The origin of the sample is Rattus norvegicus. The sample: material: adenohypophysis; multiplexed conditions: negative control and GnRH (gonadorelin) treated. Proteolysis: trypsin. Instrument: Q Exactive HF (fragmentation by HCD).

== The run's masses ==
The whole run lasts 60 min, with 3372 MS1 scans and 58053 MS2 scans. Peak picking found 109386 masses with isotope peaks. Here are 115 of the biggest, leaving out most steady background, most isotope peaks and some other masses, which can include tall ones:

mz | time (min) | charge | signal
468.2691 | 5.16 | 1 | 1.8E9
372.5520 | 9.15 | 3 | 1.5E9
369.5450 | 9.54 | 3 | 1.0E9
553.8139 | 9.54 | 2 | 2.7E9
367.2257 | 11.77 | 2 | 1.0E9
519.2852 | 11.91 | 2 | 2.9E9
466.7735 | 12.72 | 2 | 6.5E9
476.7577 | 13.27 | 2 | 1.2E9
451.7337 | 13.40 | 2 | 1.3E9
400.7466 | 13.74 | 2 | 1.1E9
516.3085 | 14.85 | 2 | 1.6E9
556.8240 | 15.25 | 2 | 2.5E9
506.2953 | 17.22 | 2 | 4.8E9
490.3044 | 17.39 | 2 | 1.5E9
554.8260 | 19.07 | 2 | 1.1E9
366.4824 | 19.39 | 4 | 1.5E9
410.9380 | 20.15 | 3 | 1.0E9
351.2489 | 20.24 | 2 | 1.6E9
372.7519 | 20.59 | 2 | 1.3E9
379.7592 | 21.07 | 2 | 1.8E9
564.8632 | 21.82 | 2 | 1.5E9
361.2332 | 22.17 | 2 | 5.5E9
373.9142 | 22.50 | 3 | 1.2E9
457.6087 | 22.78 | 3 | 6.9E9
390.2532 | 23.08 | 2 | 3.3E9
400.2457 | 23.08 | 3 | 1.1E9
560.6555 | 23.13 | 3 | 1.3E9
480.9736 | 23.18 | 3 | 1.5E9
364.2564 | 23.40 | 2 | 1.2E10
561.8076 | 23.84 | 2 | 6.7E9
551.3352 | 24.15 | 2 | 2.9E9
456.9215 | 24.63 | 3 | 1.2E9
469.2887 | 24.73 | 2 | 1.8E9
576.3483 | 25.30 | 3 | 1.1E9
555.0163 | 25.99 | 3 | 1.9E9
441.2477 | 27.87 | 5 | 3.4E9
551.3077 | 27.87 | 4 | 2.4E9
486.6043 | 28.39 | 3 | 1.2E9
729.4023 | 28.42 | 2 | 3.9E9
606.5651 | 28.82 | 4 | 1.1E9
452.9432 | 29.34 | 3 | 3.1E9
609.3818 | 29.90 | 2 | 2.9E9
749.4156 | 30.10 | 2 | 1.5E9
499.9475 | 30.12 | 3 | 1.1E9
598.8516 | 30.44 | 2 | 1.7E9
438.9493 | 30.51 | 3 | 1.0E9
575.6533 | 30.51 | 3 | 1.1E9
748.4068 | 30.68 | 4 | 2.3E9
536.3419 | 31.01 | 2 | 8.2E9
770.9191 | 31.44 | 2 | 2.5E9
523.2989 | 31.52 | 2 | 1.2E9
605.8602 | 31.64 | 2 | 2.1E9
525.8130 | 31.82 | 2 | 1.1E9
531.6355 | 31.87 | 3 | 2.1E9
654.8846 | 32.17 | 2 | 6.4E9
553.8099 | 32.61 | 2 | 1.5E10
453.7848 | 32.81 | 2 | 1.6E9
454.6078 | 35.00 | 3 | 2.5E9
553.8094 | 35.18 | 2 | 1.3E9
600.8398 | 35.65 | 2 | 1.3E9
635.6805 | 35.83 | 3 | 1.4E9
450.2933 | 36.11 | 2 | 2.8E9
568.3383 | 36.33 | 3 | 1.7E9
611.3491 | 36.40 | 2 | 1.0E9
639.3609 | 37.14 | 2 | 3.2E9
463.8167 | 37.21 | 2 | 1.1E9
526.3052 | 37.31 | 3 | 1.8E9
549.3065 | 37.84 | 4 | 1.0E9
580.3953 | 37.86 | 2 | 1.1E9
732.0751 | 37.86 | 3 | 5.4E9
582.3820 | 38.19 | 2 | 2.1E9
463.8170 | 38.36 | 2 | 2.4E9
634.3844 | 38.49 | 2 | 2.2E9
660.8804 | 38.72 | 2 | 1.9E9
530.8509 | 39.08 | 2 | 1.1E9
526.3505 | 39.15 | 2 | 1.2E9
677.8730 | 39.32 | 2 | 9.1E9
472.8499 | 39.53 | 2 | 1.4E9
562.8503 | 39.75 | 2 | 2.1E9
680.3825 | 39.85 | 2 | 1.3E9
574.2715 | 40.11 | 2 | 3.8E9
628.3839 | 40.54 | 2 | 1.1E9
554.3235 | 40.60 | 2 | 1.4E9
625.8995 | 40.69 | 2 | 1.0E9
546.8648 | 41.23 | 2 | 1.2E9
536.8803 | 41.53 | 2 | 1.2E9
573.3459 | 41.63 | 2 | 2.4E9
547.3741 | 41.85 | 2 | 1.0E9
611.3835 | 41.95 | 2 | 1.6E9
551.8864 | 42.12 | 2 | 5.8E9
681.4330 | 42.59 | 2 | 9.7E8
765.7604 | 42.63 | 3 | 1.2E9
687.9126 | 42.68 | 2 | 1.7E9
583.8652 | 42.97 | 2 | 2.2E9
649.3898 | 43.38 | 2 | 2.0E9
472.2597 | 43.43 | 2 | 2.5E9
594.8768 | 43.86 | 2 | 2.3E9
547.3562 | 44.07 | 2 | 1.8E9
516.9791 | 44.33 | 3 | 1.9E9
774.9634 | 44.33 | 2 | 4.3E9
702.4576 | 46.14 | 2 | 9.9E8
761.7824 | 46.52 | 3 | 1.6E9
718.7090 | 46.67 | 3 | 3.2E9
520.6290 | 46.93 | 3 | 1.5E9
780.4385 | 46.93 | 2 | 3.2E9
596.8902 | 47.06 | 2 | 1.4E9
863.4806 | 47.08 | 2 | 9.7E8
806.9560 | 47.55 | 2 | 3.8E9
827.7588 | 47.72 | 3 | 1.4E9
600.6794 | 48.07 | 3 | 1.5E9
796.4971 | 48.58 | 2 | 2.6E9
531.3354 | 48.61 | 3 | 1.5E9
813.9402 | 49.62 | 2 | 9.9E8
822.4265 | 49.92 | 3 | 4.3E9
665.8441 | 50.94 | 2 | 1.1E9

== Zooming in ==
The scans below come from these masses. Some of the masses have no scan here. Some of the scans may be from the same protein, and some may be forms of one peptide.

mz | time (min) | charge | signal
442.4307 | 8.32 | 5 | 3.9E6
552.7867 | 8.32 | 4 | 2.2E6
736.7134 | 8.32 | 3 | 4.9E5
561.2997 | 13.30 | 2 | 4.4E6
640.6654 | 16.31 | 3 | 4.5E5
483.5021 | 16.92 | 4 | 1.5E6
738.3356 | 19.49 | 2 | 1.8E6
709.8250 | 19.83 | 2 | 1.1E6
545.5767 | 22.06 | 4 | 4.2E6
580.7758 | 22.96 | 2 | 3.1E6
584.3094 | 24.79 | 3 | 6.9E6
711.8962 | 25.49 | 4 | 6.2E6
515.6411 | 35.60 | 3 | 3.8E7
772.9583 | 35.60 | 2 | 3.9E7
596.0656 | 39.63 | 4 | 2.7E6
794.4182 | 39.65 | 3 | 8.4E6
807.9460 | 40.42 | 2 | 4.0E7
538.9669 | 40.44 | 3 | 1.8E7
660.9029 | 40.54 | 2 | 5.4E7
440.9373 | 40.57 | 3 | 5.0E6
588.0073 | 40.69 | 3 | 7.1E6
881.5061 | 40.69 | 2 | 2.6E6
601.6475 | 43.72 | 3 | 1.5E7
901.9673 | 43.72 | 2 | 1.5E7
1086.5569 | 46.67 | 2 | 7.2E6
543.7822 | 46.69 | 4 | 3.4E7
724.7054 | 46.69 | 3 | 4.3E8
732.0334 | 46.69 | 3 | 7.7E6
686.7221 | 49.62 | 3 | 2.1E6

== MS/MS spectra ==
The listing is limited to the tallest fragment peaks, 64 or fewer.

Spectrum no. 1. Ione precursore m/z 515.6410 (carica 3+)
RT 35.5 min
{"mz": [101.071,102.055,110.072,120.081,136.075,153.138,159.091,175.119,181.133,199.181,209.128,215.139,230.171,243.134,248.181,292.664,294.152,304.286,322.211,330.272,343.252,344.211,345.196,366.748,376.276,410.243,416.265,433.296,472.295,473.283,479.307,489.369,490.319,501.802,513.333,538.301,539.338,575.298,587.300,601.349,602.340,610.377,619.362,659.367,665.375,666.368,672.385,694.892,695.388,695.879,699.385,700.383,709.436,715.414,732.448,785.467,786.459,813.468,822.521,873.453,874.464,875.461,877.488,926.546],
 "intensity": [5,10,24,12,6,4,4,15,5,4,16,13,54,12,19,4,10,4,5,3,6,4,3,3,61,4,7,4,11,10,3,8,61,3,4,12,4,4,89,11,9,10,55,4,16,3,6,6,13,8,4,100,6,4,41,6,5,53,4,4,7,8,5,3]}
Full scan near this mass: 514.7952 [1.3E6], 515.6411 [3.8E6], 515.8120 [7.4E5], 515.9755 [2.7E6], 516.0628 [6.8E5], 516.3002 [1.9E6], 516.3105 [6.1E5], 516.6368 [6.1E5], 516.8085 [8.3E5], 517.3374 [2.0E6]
Peak identities: 101.071: immonium Q, 102.055: immonium E, 215.139: int(LE-CO), 230.171: intact tag, 243.134: int(LE), 344.211: b1, 376.276: y1, 490.319: y2, 587.300: b3, 601.349: y8(2+), 602.340: y3-NH3, 619.362: y3, 672.385: a4, 700.383: b4, 715.414: y4-NH3, 732.448: y4, 785.467: a5, 813.468: b5, 926.546: b6
Leading candidate: (+229.16)-NQDLILENK(+229.16) 99%
From: MIA SH3 domain ER export factor 3 (Mia3, A0ABK0LMS4)

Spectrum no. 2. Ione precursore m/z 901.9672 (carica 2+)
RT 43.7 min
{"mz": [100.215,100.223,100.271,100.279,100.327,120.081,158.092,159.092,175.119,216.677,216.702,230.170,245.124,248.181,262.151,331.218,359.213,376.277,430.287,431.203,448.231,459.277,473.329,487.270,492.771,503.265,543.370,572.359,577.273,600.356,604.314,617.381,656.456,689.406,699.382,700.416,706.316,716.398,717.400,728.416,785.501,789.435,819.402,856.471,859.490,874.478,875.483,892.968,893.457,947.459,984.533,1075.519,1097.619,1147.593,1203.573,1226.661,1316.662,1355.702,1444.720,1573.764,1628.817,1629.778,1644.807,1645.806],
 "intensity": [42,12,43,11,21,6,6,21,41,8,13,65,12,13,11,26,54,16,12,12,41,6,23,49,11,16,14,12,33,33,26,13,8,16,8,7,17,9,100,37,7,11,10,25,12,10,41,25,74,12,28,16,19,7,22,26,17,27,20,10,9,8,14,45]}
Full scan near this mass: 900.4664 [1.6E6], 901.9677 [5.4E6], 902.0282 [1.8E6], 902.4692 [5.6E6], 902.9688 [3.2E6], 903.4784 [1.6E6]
Peak identities: 158.092: y1-NH3, 159.092: immonium W, 175.119: y1, 230.170: intact tag, 245.124: y2-NH3, 262.151: y2, 331.218: a1, 359.213: b1, 431.203: y3-NH3, 448.231: y3, 459.277: a2, 487.270: b2, 572.359: a3, 577.273: y4, 600.356: b3, 700.416: a4, 706.316: y5, 728.416: b4, 819.402: y6, 856.471: b5, 892.968: prec-H2O(2+), 893.457: prec-NH3(2+), 947.459: y7, 984.533: b6, 1075.519: y8, 1097.619: b7, 1203.573: y9, 1226.661: b8, 1316.662: y10, 1355.702: b9, 1444.720: y11, 1628.817: b11
Leading candidate: (+229.16)-EQLQQQIEEWSR 99%
From: MIA SH3 domain ER export factor 3 (Mia3, A0ABK0LMS4)
Another precursor seems to contribute: (+229.16)-TVIIEQSWGSPK(+229.16) [z=2] - 376.277: y1, 430.287: b2, 473.329: y2, 543.370: b3, 617.381: y4, 656.456: b4, 785.501: b5, 1147.593: y8

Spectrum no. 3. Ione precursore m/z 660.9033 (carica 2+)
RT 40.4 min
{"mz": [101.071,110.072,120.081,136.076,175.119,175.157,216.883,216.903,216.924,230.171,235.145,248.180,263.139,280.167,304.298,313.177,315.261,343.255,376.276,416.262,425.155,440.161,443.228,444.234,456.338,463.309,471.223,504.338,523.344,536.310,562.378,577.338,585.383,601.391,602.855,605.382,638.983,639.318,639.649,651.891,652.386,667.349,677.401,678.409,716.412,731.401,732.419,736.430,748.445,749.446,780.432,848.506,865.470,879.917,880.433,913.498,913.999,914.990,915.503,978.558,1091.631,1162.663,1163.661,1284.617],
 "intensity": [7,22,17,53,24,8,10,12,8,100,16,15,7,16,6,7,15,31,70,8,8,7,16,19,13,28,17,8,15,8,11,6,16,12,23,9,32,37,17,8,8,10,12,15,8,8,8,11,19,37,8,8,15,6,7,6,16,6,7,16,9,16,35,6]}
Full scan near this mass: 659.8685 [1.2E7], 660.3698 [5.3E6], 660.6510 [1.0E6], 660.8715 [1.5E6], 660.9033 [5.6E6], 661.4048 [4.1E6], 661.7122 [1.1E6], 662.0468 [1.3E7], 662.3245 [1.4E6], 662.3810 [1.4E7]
Peak identities: 101.071: immonium Q, 230.171: intact tag, 315.261: a1, 343.255: b1, 376.276: y1, 456.338: b2, 504.338: y2, 585.383: b3, 605.382: y3, 651.891: prec-H2O(2+), 652.386: prec-NH3(2+), 716.412: b4, 736.430: y4, 865.470: y5, 978.558: y6
Leading candidate: (+229.16)-LLEMTQK(+229.16) 99%
From: MIA SH3 domain ER export factor 3 (Mia3, A0ABK0LMS4)

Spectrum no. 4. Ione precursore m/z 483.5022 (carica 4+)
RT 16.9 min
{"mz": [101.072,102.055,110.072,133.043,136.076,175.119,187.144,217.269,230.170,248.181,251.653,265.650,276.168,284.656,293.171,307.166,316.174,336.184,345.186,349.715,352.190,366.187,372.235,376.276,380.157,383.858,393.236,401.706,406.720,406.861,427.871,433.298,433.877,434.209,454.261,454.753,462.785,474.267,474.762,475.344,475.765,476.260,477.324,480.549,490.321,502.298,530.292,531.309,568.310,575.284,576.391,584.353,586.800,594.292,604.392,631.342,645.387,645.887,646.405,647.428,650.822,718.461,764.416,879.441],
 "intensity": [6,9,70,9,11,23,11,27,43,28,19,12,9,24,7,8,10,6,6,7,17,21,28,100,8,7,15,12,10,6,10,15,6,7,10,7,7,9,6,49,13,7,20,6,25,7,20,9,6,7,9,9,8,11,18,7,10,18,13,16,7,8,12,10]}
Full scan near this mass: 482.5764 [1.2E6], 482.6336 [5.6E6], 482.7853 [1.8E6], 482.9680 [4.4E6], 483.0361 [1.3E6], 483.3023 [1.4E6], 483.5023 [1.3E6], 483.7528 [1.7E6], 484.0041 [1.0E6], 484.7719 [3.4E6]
Peak identities: 102.055: immonium E, 110.072: immonium H, 133.043: immonium C(cam), 136.076: immonium Y, 230.170: intact tag, 265.650: b2(2+), 307.166: b3-H2O(2+), 316.174: b3(2+), 376.276: y1, 393.236: b1, 475.344: y2, 502.298: a2, 530.292: b2, 575.284: b8-H2O(2+), 594.292: y8(2+), 604.392: y3, 631.342: b3, 650.822: y9(2+), 764.416: y4
Leading candidate: (+229.16)-YHTIN(+0.98)GHNC(+57.02)EVK(+229.16) 60%; (+229.16)-YHTINGHN(+0.98)C(+57.02)EVK(+229.16) 35%
From: Heterogeneous nuclear ribonucleoprotein A3 (Hnrnpa3, Q6URK4)

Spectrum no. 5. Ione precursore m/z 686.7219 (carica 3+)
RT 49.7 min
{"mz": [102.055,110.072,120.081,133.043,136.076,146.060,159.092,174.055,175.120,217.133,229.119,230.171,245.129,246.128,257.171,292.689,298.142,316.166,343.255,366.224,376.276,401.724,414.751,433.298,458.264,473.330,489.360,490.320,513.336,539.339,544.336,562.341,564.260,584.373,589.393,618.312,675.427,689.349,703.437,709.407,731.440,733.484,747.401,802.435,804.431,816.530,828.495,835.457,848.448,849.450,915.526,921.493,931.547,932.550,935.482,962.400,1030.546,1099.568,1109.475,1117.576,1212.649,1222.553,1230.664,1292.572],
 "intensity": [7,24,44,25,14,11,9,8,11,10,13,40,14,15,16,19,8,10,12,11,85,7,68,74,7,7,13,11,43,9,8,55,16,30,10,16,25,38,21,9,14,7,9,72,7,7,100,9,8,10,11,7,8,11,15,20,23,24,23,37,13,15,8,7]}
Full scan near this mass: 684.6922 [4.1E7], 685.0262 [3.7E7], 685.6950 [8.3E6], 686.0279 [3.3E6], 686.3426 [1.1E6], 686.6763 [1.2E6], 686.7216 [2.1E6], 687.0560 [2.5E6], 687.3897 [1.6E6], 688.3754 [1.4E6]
Peak identities: 110.072: immonium H, 120.081: immonium F, 133.043: immonium C(cam), 217.133: int(PF-CO), 229.119: int(ID), 230.171: intact tag, 245.129: int(PF), 257.171: y2(2+), 292.689: y3(2+), 316.166: int(PFA), 343.255: b1, 366.224: y4(2+), 376.276: y1, 414.751: y5(2+), 513.336: y2, 584.373: y3, 618.312: b3, 689.349: b4, 731.440: y4, 802.435: b5, 828.495: y5, 849.450: y13-H2O(2+), 915.526: b6, 1030.546: b7, 1099.568: b8-H2O, 1117.576: b8, 1212.649: b9-H2O, 1230.664: b9
Leading candidate: (+229.16)-LC(+57.02)DALIDSIPFAHK(+229.16) 99%
From: RNA uridylyltransferase (Tut7, A0A8I6GE00)

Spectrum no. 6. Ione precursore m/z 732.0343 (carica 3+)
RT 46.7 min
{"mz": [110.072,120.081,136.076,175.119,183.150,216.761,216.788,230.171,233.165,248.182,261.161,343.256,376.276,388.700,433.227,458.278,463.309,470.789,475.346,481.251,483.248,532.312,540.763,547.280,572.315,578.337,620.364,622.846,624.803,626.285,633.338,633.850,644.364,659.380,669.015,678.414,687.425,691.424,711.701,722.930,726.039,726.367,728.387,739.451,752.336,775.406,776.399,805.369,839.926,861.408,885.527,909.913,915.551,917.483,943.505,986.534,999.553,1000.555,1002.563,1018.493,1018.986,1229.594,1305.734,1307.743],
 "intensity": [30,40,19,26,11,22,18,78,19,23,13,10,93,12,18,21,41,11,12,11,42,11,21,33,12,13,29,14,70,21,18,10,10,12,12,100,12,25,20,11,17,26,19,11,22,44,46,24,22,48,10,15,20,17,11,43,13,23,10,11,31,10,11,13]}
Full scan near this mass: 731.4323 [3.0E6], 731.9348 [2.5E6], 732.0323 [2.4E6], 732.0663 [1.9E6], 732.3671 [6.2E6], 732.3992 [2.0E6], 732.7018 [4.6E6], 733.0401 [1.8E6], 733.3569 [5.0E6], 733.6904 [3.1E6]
Peak identities: no assignments
Leading candidate: unidentified

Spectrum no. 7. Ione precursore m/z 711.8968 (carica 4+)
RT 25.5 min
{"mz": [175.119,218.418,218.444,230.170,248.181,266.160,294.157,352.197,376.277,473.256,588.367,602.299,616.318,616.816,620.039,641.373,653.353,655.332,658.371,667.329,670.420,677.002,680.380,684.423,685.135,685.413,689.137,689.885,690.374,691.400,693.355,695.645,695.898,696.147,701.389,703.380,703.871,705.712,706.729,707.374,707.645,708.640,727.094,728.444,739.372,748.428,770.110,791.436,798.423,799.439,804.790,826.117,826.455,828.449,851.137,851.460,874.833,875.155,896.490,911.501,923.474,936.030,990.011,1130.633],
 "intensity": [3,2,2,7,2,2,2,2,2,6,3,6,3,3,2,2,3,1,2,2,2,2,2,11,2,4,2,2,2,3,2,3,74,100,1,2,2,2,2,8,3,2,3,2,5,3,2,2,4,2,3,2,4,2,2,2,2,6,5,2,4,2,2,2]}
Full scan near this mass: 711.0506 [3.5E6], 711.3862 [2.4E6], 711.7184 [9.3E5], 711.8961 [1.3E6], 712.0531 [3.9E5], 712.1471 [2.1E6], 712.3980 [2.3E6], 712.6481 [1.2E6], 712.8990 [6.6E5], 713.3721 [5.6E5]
Peak identities: 175.119: y1, 230.170: intact tag, 352.197: y3-NH3, 473.256: b2, 602.299: b3, 641.373: b13(3+), 684.423: b8(2+), 695.898: prec-CH4SO(4+), 696.147: prec-CH4SO(4+) M+1, 707.374: y13-CH4SO(2+), 707.645: prec-NH3(4+), 739.372: y13(2+), 748.428: y18(3+), 791.436: y19(3+), 798.423: b5, 826.117: b18(3+), 826.455: b18(3+) M+1, 911.501: b6, 923.474: y8
Leading candidate: (+229.16)-QDEPVIVK(+229.16)PM(+15.99)PGRPNTQNPPR 90%
From: MIA SH3 domain ER export factor 3 (Mia3, A0ABK0LMS4)

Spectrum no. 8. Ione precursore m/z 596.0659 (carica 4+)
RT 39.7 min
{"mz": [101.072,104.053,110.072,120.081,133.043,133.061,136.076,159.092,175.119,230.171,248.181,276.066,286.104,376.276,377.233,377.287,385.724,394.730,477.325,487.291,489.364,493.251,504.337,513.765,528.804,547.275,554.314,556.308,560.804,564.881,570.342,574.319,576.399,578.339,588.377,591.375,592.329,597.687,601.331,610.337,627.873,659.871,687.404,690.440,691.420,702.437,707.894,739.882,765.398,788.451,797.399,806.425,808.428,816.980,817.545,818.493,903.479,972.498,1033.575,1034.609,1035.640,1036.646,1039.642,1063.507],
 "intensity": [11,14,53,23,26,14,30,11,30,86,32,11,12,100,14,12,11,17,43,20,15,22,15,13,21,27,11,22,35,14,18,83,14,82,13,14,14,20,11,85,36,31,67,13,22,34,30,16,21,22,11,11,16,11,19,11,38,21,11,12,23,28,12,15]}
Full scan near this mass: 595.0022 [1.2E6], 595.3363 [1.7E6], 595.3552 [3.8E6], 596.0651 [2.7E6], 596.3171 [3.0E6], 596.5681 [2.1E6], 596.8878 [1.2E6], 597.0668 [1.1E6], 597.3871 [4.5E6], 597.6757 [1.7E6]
Peak identities: 101.072: immonium Q, 104.053: immonium M, 133.043: immonium C(cam), 159.092: immonium W, 230.171: intact tag, 376.276: y1, 477.325: y2, 528.804: y7-CH4SO(2+), 556.308: b3-H2O, 560.804: y7(2+), 574.319: b3, 578.339: y8-CH4SO(2+), 601.331: y8-H2O(2+), 610.337: y8(2+), 627.873: y9-CH4SO(2+), 659.871: y9(2+), 687.404: b4, 702.437: y4, 739.882: y10(2+), 765.398: y11-CH4SO(2+), 788.451: b5, 797.399: y11(2+), 903.479: b6, 1063.507: b7
Leading candidate: (+229.16)-WGTLTDC(+57.02)VVM(+15.99)RDPQTK(+229.16) 99%
From: Heterogeneous nuclear ribonucleoprotein A3 (Hnrnpa3, Q6URK4)

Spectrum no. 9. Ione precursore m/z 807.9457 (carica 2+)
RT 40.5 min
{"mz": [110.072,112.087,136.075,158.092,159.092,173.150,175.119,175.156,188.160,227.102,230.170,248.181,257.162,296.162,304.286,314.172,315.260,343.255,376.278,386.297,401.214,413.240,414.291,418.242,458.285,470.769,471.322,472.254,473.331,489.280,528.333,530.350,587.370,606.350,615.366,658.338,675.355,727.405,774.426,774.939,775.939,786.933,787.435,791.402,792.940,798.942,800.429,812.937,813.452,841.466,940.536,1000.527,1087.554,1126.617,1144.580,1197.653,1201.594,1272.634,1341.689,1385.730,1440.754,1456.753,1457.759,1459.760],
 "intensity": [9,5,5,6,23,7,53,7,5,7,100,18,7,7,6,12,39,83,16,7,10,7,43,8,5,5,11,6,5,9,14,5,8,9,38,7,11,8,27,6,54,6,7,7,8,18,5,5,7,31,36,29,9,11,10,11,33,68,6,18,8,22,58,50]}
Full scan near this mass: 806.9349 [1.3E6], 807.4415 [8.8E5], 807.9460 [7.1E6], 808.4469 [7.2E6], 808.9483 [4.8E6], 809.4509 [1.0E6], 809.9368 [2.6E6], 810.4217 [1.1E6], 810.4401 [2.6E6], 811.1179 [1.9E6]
Peak identities: 112.087: immonium R-NH3, 158.092: y1-NH3, 159.092: immonium W, 175.119: y1, 227.102: int(PE), 230.170: intact tag, 257.162: y2-NH3, 315.260: a1, 343.255: b1, 386.297: a2, 401.214: y4-NH3, 414.291: b2, 418.242: y4, 471.322: b3, 472.254: y5-NH3, 489.280: y5, 528.333: b4, 587.370: a5, 615.366: b5, 658.338: y6-NH3, 675.355: y6, 774.426: y7, 798.942: prec-H2O(2+), 841.466: b7, 940.536: b8, 1000.527: y9, 1087.554: y10, 1126.617: b9, 1144.580: y11, 1197.653: b10, 1201.594: y12, 1272.634: y13, 1341.689: b12, 1440.754: b13
Leading candidate: (+229.16)-LAGGSPEVWAGSVR 99%
From: MIA SH3 domain ER export factor 3 (Mia3, A0ABK0LMS4)

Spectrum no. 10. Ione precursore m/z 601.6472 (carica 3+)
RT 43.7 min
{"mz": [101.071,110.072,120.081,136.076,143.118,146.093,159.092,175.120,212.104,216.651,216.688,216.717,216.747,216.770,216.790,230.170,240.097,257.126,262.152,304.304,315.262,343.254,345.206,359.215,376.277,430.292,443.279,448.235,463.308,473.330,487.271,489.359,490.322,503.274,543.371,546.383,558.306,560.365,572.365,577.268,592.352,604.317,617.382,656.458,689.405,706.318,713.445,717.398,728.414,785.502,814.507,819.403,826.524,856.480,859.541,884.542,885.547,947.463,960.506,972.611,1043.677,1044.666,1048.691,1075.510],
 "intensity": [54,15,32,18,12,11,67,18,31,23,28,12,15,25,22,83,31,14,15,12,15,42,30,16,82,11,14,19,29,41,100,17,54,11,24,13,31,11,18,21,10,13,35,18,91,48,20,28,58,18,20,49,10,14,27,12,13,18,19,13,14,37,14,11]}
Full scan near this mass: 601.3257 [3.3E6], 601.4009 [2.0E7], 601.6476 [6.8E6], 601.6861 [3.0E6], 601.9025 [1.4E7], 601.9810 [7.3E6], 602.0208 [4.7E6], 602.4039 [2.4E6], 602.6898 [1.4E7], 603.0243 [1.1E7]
The same neutral mass as scan 2, at another charge and at about the same time. Recurring here: scan 2's y1, y2, y3, y4, y5, y6, y7 and y8.
Peak identities: 101.071: immonium Q, 159.092: immonium W, 175.120: y1, 230.170: intact tag, 262.152: y2, 359.215: b1, 448.235: y3, 487.271: b2, 572.365: a3, 577.268: y4, 706.318: y5, 728.414: b4, 819.403: y6, 856.480: b5, 947.463: y7, 1075.510: y8
Leading candidate: (+229.16)-EQLQQQIEEWSR 99%
From: MIA SH3 domain ER export factor 3 (Mia3, A0ABK0LMS4)
Another precursor seems to contribute: (+229.16)-TVIIEQSWGSPK(+229.16) [z=3] - 376.277: y1, 473.330: y2, 543.371: b3, 560.365: y3, 617.382: y4, 656.458: b4, 785.502: b5

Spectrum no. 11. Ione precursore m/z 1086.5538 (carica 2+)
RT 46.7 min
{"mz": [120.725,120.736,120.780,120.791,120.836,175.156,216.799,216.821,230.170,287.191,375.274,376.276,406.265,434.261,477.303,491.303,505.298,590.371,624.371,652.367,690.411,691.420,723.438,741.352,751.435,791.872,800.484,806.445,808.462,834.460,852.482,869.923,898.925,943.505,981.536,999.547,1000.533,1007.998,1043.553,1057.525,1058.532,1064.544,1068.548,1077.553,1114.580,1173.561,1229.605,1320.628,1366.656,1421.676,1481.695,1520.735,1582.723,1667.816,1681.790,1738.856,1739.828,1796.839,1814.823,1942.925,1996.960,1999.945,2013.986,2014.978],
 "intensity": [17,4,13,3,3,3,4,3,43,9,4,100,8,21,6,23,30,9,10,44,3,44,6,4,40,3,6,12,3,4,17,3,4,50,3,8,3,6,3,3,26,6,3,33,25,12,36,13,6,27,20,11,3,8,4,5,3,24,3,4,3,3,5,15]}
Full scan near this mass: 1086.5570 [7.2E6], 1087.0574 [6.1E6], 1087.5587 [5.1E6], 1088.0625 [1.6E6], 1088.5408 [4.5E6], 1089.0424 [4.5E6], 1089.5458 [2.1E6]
Peak identities: 230.170: intact tag, 287.191: b1, 376.276: y1, 406.265: a2, 434.261: b2, 477.303: a3, 491.303: y2, 505.298: b3, 590.371: y3, 624.371: a4, 652.367: b4, 691.420: y4, 723.438: a5, 741.352: b11(2+), 751.435: b5, 791.872: b12(2+), 806.445: y5, 852.482: b6, 869.923: y13(2+), 898.925: b14(2+), 943.505: y6, 981.536: b7-H2O, 999.547: b7, 1058.532: y7, 1077.553: prec-H2O(2+), 1114.580: b8, 1173.561: y8, 1229.605: b9, 1320.628: y9, 1366.656: b10, 1421.676: y10, 1481.695: b11, 1520.735: y11, 1582.723: b12, 1667.816: y12, 1681.790: b13, 1738.856: y13, 1796.839: b14
Leading candidate: (+229.16)-GFAFVTFDDHDTVDK(+229.16) 99%
From: Heterogeneous nuclear ribonucleoprotein A3 (Hnrnpa3, Q6URK4)

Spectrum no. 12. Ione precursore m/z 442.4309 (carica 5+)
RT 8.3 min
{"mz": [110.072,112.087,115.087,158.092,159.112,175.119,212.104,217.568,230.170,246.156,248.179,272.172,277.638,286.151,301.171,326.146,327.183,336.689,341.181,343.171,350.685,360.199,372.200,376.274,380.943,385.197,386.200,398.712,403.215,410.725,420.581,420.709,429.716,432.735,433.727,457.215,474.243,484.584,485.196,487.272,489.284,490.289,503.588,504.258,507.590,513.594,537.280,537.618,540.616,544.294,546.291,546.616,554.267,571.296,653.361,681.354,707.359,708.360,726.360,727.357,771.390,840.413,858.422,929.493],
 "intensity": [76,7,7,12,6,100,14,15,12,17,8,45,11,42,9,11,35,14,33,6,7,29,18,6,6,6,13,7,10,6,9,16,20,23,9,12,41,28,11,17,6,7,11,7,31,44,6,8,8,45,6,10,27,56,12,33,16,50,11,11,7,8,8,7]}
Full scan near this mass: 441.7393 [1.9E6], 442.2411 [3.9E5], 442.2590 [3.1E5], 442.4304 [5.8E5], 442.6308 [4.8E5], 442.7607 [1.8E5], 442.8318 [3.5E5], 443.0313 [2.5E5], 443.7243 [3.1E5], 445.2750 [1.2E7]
Peak identities: 110.072: immonium H, 112.087: immonium R-NH3, 158.092: y1-NH3, 175.119: y1, 212.104: int(PN), 230.170: intact tag, 246.156: y2, 277.638: y5-NH3(2+), 286.151: y5(2+), 326.146: int(PNN), 341.181: b5(2+), 343.171: y3-NH3, 360.199: y3, 457.215: y4-NH3, 474.243: y4, 484.584: b12(3+), 487.272: b3, 513.594: b13(3+), 537.280: int(PGERP), 544.294: b4, 546.616: b14(3+), 554.267: y5-NH3, 571.296: y5, 653.361: a5, 681.354: b5, 707.359: y13-NH3(2+)
Leading candidate: (+229.16)-GAEGHPGERPPHSVPNNAR 99%
From: N-alpha-acetyltransferase 30 (Naa30, D3ZWS6)

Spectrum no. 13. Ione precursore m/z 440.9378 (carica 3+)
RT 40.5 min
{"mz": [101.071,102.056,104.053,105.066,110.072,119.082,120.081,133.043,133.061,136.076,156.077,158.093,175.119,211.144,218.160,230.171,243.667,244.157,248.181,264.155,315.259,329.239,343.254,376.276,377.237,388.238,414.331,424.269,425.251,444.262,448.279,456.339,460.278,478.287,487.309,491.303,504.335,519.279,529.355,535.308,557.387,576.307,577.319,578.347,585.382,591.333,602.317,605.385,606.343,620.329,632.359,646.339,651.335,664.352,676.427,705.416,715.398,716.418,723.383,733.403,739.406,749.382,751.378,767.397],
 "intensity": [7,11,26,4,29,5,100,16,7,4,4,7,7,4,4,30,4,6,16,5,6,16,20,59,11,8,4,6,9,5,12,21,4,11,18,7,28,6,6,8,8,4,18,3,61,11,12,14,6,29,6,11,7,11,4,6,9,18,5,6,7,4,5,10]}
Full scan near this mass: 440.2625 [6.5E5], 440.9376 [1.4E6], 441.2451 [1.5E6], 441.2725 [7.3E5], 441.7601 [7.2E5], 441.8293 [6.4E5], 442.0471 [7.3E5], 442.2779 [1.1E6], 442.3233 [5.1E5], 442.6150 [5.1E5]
Same neutral mass as scan 3, at another charge and at about the same time. Shared peaks include scan 3's b1, b2, b3, b4, y1, y2 and y3.
Peak identities: 101.071: immonium Q, 102.056: immonium E, 104.053: immonium M, 230.171: intact tag, 244.157: y2-NH3(2+), 315.259: a1, 343.254: b1, 376.276: y1, 456.339: b2, 487.309: y2-NH3, 504.335: y2, 557.387: a3, 585.382: b3, 605.385: y3, 716.418: b4
Leading candidate: (+229.16)-LLEMTQK(+229.16) 99%
From: MIA SH3 domain ER export factor 3 (Mia3, A0ABK0LMS4)

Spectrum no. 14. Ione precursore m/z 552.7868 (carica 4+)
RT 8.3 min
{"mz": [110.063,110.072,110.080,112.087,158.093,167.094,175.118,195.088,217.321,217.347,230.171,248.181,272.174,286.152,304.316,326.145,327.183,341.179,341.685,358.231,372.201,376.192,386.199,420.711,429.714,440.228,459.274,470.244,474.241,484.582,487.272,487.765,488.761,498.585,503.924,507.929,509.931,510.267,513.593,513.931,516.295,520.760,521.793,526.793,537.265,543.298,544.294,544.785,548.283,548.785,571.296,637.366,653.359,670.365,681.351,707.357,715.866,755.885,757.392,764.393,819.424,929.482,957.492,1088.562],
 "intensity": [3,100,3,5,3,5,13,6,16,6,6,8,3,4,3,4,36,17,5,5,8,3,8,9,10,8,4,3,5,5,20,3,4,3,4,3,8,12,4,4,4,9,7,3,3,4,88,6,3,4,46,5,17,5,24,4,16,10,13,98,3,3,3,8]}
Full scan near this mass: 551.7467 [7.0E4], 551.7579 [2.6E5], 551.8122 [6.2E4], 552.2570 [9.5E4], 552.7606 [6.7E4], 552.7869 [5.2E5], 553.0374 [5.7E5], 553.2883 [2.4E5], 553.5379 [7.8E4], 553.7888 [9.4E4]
Same neutral mass as scan 12, in a different charge state and at about the same time. The peaks in common include scan 12's b5, b5(2+), b12(3+), b13(3+), y1, y4, y5 and y5(2+).
Peak identities: 110.072: immonium H, 112.087: immonium R-NH3, 158.093: y1-NH3, 167.094: int(GH-CO), 175.118: y1, 195.088: int(GH), 230.171: intact tag, 286.152: y5(2+), 326.145: int(PNN), 341.179: b5(2+), 358.231: b2, 440.228: int(PGER), 459.274: a3, 474.241: y4, 484.582: b12(3+), 487.272: b3, 509.931: y14(3+), 510.267: y14(3+) M+1, 513.593: b13(3+), 513.931: b13(3+) M+1, 516.295: a4, 544.294: b4, 544.785: y10(2+), 548.283: prec-H2O(4+), 571.296: y5, 653.359: a5, 670.365: y6, 681.351: b5, 707.357: y13-NH3(2+), 715.866: y13(2+), 755.885: y14-NH3(2+), 757.392: y7, 764.393: y14(2+), 819.424: b14(2+), 1088.562: y10
Leading candidate: (+229.16)-GAEGHPGERPPHSVPNNAR 99%
From: N-alpha-acetyltransferase 30 (Naa30, D3ZWS6)

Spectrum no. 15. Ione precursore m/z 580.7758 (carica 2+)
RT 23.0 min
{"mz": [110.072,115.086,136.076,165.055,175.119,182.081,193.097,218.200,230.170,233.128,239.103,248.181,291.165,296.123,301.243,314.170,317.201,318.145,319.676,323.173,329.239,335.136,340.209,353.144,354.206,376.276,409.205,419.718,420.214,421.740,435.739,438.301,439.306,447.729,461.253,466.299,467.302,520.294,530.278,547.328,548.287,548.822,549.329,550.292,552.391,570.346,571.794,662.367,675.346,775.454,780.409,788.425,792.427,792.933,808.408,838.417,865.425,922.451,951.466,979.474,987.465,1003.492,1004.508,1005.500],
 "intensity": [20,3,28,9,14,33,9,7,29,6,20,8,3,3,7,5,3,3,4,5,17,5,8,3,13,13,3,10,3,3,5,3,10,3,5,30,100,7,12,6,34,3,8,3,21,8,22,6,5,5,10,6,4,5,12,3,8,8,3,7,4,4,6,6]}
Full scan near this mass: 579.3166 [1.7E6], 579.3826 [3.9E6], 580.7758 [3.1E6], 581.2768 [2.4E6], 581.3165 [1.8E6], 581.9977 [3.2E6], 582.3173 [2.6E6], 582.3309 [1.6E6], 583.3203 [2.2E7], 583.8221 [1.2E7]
Peak identities: 136.076: immonium Y, 182.081: y1, 230.170: intact tag, 239.103: y2, 296.123: y3, 317.201: b1, 318.145: int(PYG), 335.136: y4-H2O, 353.144: y4, 461.253: b3, 520.294: a4, 530.278: b4-H2O, 548.287: b4, 780.409: a6, 808.408: b6, 865.425: b7, 922.451: b8, 979.474: b9
Leading candidate: (+229.16)-SSGSPYGGGY 99%
From: Heterogeneous nuclear ribonucleoprotein A3 (Hnrnpa3, Q6URK4)

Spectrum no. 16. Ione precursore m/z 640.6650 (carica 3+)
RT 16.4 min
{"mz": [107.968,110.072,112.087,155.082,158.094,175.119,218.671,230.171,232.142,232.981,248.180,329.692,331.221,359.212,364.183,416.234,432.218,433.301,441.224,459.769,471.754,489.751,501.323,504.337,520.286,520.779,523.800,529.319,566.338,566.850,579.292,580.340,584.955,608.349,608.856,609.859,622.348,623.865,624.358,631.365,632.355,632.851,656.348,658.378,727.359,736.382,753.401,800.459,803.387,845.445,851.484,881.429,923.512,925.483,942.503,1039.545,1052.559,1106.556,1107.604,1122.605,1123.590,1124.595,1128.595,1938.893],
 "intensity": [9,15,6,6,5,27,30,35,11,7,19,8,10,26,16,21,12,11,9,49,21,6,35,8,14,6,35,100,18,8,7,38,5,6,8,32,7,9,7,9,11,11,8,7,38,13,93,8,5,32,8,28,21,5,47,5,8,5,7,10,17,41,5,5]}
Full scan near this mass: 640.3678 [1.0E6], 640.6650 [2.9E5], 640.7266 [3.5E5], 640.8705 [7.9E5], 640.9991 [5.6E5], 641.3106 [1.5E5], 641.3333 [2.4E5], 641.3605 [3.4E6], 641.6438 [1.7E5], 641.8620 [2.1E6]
Peak identities: 110.072: immonium H, 112.087: immonium R-NH3, 158.094: y1-NH3, 175.119: y1, 230.171: intact tag, 364.183: b5(2+), 432.218: b7-H2O(2+), 441.224: b7(2+), 471.754: y9(2+), 489.751: b8(2+), 520.286: y10(2+), 727.359: b5, 845.445: y8, 881.429: b7, 925.483: y9-NH3, 942.503: y9, 1039.545: y10
Leading candidate: (+229.16)-HSASDPGPPPVVNSSSR 90%
From: MIA SH3 domain ER export factor 3 (Mia3, A0ABK0LMS4)
Another precursor seems to contribute: (+229.16)-EGIPPQQQR [z=2] - 416.234: b2, 529.319: b3, 656.348: y5, 753.401: y6, 851.484: b6, 923.512: y8, 1107.604: b8

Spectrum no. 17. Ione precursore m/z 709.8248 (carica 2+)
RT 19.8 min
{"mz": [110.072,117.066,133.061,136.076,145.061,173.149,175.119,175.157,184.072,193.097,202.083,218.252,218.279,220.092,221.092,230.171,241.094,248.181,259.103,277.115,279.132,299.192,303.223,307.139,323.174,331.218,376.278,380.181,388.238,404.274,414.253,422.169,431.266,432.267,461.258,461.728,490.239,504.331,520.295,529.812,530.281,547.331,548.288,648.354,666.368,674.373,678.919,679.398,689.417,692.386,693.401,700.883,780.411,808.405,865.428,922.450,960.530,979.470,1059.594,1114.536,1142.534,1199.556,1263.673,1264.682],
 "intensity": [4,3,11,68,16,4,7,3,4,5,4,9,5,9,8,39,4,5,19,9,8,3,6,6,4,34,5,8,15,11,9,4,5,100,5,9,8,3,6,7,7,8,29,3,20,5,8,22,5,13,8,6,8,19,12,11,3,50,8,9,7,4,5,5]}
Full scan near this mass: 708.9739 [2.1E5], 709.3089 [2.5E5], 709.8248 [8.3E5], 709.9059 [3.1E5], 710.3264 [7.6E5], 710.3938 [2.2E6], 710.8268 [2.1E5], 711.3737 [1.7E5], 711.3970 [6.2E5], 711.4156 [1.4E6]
Compared with scan 15, this peptide measures about 258.10 Da heavier. Shared peaks include scan 15's b3, b4, b6, b7, b8 and b9.
Peak identities: 133.061: y2, 136.076: immonium Y, 202.083: y3-H2O, 220.092: y3, 230.171: intact tag, 259.103: y4-H2O, 277.115: y4, 422.169: y5-H2O, 461.258: b3, 520.295: a4, 530.281: b4-H2O, 548.288: b4, 780.411: a6, 808.405: b6, 865.428: b7, 922.450: b8, 979.470: b9, 1114.536: a10, 1142.534: b10, 1199.556: b11
Leading candidate: (+229.16)-SSGSPYGGGYGSGG 99%
From: Heterogeneous nuclear ribonucleoprotein A3 (Hnrnpa3, Q6URK4)

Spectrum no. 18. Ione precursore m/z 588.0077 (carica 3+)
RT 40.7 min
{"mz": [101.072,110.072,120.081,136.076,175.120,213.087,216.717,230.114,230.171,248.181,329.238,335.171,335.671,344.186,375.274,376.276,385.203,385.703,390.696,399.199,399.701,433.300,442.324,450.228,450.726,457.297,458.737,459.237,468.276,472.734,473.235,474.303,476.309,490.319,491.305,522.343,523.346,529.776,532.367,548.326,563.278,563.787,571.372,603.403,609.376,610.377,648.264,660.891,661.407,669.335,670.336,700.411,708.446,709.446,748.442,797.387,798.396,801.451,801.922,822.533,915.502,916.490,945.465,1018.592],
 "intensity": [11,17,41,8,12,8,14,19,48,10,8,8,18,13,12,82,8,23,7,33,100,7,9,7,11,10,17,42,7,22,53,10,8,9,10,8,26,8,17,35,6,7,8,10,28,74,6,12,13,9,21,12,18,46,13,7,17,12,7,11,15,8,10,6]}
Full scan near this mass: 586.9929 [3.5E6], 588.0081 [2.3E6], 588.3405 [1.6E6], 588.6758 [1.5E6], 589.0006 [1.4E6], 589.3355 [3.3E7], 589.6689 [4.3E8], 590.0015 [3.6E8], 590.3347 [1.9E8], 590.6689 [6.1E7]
Peak identities: 230.171: intact tag, 329.238: b1, 376.276: y1, 442.324: b2, 491.305: y2, 548.326: y3, 571.372: b3, 661.407: y4, 700.411: b4, 748.442: y5, 801.451: b5, 915.502: b6
Leading candidate: (+229.16)-VLEETNVSLGDK(+229.16) 99%
From: MIA SH3 domain ER export factor 3 (Mia3, A0ABK0LMS4)

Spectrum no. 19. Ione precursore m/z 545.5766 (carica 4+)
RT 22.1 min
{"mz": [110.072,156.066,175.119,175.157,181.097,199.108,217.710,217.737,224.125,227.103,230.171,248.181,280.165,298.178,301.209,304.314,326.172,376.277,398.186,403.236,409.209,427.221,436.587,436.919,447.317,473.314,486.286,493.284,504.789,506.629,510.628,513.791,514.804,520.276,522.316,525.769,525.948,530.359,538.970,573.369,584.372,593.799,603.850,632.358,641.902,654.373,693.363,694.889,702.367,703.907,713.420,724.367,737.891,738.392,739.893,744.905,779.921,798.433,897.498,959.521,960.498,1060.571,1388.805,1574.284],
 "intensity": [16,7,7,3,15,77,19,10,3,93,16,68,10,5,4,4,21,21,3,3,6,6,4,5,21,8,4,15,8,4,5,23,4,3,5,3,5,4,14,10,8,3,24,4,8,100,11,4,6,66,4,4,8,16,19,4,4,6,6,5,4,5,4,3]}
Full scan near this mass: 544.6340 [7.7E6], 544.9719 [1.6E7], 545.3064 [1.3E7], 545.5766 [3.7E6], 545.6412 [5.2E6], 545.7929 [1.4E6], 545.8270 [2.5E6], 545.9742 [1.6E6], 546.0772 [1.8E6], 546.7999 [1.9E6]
Peak identities: 110.072: immonium H, 230.171: intact tag, 301.209: b1, 376.277: y1, 473.314: y4(2+), 486.286: b3, 573.369: y6(2+), 641.902: y7(2+), 798.433: b6, 897.498: b7
Leading candidate: (+229.16)-AQGPSQVHSLPDK(+229.16)K(+229.16) 90%
From: MIA SH3 domain ER export factor 3 (Mia3, A0ABK0LMS4)

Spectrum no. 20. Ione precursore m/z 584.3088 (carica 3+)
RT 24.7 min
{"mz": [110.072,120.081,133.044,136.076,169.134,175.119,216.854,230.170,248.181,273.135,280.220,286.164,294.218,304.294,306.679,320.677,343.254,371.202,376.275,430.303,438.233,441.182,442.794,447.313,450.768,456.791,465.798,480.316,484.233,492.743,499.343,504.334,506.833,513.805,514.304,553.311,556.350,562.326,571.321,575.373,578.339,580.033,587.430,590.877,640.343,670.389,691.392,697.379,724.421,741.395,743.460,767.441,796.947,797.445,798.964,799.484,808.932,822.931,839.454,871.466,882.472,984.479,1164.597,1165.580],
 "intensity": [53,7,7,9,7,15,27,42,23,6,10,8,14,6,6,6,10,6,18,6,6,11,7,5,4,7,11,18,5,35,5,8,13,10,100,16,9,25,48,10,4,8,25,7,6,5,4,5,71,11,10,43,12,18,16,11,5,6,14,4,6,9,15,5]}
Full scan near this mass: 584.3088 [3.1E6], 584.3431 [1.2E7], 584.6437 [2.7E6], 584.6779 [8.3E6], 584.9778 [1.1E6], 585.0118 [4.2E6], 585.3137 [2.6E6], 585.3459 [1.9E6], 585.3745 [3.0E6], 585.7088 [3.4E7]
Peak identities: 110.072: immonium H, 133.044: immonium C(cam), 175.119: y1, 230.170: intact tag, 286.164: y5(2+), 320.677: b3(2+), 343.254: b1, 371.202: b4(2+), 480.316: b2, 484.233: b6-NH3(2+), 492.743: b6(2+), 553.311: y5-H2O, 571.321: y5, 640.343: b3, 670.389: y6, 741.395: b4, 767.441: y7, 882.472: y8, 984.479: b6
Leading candidate: (+229.16)-LHC(+57.02)TQDPVPEAVR 99%
From: COMM domain containing 7 (Commd7, A0ABK0LV51)

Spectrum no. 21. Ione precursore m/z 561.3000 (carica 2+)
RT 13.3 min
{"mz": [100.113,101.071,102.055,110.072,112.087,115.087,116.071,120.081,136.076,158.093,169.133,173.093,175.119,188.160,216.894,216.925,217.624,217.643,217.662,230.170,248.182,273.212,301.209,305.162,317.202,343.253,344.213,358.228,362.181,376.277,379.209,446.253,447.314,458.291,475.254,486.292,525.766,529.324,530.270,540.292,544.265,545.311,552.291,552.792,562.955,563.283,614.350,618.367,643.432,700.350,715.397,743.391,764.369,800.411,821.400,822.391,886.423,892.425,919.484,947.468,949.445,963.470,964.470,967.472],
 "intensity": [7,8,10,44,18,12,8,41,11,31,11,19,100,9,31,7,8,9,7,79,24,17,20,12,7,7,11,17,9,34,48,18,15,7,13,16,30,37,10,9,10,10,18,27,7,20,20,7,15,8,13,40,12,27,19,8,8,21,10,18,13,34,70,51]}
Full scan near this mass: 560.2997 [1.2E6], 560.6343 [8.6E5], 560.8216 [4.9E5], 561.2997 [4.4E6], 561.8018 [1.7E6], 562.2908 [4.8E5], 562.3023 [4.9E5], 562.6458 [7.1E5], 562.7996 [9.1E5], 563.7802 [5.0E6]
Peak identities: 101.071: immonium Q, 102.055: immonium E, 112.087: immonium R-NH3, 120.081: immonium F, 158.093: y1-NH3, 175.119: y1, 230.170: intact tag, 273.212: a1, 301.209: b1, 305.162: y2-NH3, 358.228: b2, 362.181: y3-NH3, 379.209: y3, 458.291: a3, 486.292: b3, 552.291: prec-H2O(2+), 552.792: prec-NH3(2+), 614.350: b4, 715.397: a5, 743.391: b5, 764.369: y6, 800.411: b6, 821.400: y7, 919.484: a7, 947.468: b7
Leading candidate: (+229.16)-AGQQEGFR 99%
From: MIA SH3 domain ER export factor 3 (Mia3, A0ABK0LMS4)

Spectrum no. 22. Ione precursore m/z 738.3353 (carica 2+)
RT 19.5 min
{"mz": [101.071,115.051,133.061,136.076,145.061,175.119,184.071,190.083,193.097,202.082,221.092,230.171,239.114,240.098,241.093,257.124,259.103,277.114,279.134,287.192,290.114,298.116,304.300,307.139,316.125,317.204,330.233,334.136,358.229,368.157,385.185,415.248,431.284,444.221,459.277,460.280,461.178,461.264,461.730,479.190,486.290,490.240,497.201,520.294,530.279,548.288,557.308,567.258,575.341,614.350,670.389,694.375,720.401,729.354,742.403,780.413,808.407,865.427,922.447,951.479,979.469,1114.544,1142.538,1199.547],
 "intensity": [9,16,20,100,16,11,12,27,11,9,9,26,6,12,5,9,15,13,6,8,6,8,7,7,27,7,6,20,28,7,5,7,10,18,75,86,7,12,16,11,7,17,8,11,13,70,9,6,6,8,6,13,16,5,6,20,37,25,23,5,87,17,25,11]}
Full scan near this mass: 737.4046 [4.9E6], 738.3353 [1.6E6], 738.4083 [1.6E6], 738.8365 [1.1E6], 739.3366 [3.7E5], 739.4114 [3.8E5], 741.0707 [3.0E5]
Against scan 17, the neutral mass is about 57.02 Da heavier. Shared peaks include scan 17's b4, b6, b7, b8, b9, b10, b11 and y2. Shifted by that mass: scan 17's y3 to 277.114 (y4 here), y4 to 334.136 (y5 here).
Peak identities: 115.051: y2-H2O, 133.061: y2, 136.076: immonium Y, 145.061: int(SG), 184.071: int(GSG-H2O), 190.083: y3, 193.097: int(YG-CO), 202.082: int(GSG), 221.092: int(YG), 230.171: intact tag, 259.103: y4-H2O, 277.114: y4, 316.125: y5-H2O, 317.204: b1, 334.136: y5, 479.190: y6-H2O, 497.201: y6, 520.294: a4, 530.279: b4-H2O, 548.288: b4, 780.413: a6, 808.407: b6, 865.427: b7, 922.447: b8, 951.479: a9, 979.469: b9, 1114.544: a10, 1142.538: b10, 1199.547: b11
Leading candidate: (+229.16)-SSGSPYGGGYGSGGG 99%
From: Heterogeneous nuclear ribonucleoprotein A3 (Hnrnpa3, Q6URK4)

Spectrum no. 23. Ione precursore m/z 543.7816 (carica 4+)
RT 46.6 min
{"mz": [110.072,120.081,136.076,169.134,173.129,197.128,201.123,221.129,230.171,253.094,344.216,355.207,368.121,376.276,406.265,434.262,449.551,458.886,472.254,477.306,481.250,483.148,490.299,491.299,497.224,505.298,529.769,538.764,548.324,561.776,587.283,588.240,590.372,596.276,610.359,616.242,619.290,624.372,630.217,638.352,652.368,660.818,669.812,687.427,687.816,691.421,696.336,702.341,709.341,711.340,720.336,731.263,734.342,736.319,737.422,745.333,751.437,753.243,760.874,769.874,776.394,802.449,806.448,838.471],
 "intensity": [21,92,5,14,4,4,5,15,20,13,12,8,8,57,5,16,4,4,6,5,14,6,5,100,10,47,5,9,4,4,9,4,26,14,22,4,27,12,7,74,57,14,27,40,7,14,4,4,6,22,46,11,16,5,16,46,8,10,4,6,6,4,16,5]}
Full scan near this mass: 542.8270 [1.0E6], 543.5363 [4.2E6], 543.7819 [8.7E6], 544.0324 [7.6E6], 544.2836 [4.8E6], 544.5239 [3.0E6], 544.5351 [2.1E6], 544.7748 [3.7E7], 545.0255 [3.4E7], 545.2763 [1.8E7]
Same neutral mass as scan 11, at another charge and at about the same time. The peaks in common include scan 11's b3, b4, b5, y1, y2, y3, y4 and y5.
Peak identities: 110.072: immonium H, 120.081: immonium F, 173.129: int(VT-CO), 201.123: int(VT), 230.171: intact tag, 253.094: int(DH), 368.121: int(DDH), 376.276: y1, 406.265: a2, 434.262: b2, 472.254: y6(2+), 477.306: a3, 483.148: int(DDHD), 491.299: y2, 505.298: b3, 529.769: y7(2+), 587.283: y8(2+), 590.372: y3, 624.372: a4, 652.368: b4, 660.818: y9(2+), 691.421: y4, 702.341: y10-H2O(2+), 711.340: y10(2+), 751.437: b5, 760.874: y11(2+), 806.448: y5
Leading candidate: (+229.16)-GFAFVTFDDHDTVDK(+229.16) 99%
From: Heterogeneous nuclear ribonucleoprotein A3 (Hnrnpa3, Q6URK4)

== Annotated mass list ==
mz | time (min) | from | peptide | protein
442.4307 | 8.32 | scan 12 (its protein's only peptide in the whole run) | (+229.16)-GAEGHPGERPPHSVPNNAR | Naa30 (rests on one peptide)
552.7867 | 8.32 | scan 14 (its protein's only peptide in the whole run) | (+229.16)-GAEGHPGERPPHSVPNNAR | Naa30 (rests on one peptide)
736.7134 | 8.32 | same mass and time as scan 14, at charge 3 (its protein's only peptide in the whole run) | (+229.16)-GAEGHPGERPPHSVPNNAR | Naa30 (rests on one peptide)
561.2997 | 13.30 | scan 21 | (+229.16)-AGQQEGFR | Mia3
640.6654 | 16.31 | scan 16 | (+229.16)-HSASDPGPPPVVNSSSR | Mia3
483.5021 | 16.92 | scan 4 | (+229.16)-YHTIN(+0.98)GHNC(+57.02)EVK(+229.16) (site uncertain) | Hnrnpa3
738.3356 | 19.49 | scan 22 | (+229.16)-SSGSPYGGGYGSGGG | Hnrnpa3
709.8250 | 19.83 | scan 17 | (+229.16)-SSGSPYGGGYGSGG | Hnrnpa3
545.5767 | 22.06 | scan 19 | (+229.16)-AQGPSQVHSLPDK(+229.16)K(+229.16) | Mia3
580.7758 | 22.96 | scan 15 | (+229.16)-SSGSPYGGGY | Hnrnpa3
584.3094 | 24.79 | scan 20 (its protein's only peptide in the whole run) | (+229.16)-LHC(+57.02)TQDPVPEAVR | Commd7 (rests on one peptide)
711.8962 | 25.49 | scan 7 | (+229.16)-QDEPVIVK(+229.16)PM(+15.99)PGRPNTQNPPR | Mia3
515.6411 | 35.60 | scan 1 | (+229.16)-NQDLILENK(+229.16) | Mia3
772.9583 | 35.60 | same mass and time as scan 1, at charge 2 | (+229.16)-NQDLILENK(+229.16) | Mia3
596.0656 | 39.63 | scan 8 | (+229.16)-WGTLTDC(+57.02)VVM(+15.99)RDPQTK(+229.16) | Hnrnpa3
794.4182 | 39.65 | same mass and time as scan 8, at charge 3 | (+229.16)-WGTLTDC(+57.02)VVM(+15.99)RDPQTK(+229.16) | Hnrnpa3
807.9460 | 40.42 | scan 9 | (+229.16)-LAGGSPEVWAGSVR | Mia3
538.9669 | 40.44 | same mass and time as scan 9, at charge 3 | (+229.16)-LAGGSPEVWAGSVR | Mia3
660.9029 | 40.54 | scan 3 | (+229.16)-LLEMTQK(+229.16) | Mia3
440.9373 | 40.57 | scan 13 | (+229.16)-LLEMTQK(+229.16) | Mia3
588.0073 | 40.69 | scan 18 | (+229.16)-VLEETNVSLGDK(+229.16) | Mia3
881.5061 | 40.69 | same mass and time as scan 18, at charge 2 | (+229.16)-VLEETNVSLGDK(+229.16) | Mia3
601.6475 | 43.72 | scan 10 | (+229.16)-EQLQQQIEEWSR | Mia3
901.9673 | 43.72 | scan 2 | (+229.16)-EQLQQQIEEWSR | Mia3
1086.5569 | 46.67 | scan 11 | (+229.16)-GFAFVTFDDHDTVDK(+229.16) | Hnrnpa3
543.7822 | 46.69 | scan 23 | (+229.16)-GFAFVTFDDHDTVDK(+229.16) | Hnrnpa3
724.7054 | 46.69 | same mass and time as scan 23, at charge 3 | (+229.16)-GFAFVTFDDHDTVDK(+229.16) | Hnrnpa3
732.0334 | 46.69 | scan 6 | not assigned | -
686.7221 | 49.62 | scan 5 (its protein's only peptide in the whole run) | (+229.16)-LC(+57.02)DALIDSIPFAHK(+229.16) | Tut7 (rests on one peptide)

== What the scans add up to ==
- Scans 1, 2, 3, 7, 9, 10, 13, 16, 18, 19 and 21: 9 peptides of MIA SH3 domain ER export factor 3 (Mia3, A0ABK0LMS4). These scans cover residues 78-91, 594-601, 808-821, 1337-1348, 1366-1374, 1427-1438, 1692-1698, 1703-1723 and 1790-1806 of its 1968 residues.
- Scans 4, 8, 11, 15, 17, 22 and 23: 6 peptides of Heterogeneous nuclear ribonucleoprotein A3 (Hnrnpa3, Q6URK4). These scans cover residues 58-73, 168-182, 188-199 and 356-370 of its 379 residues.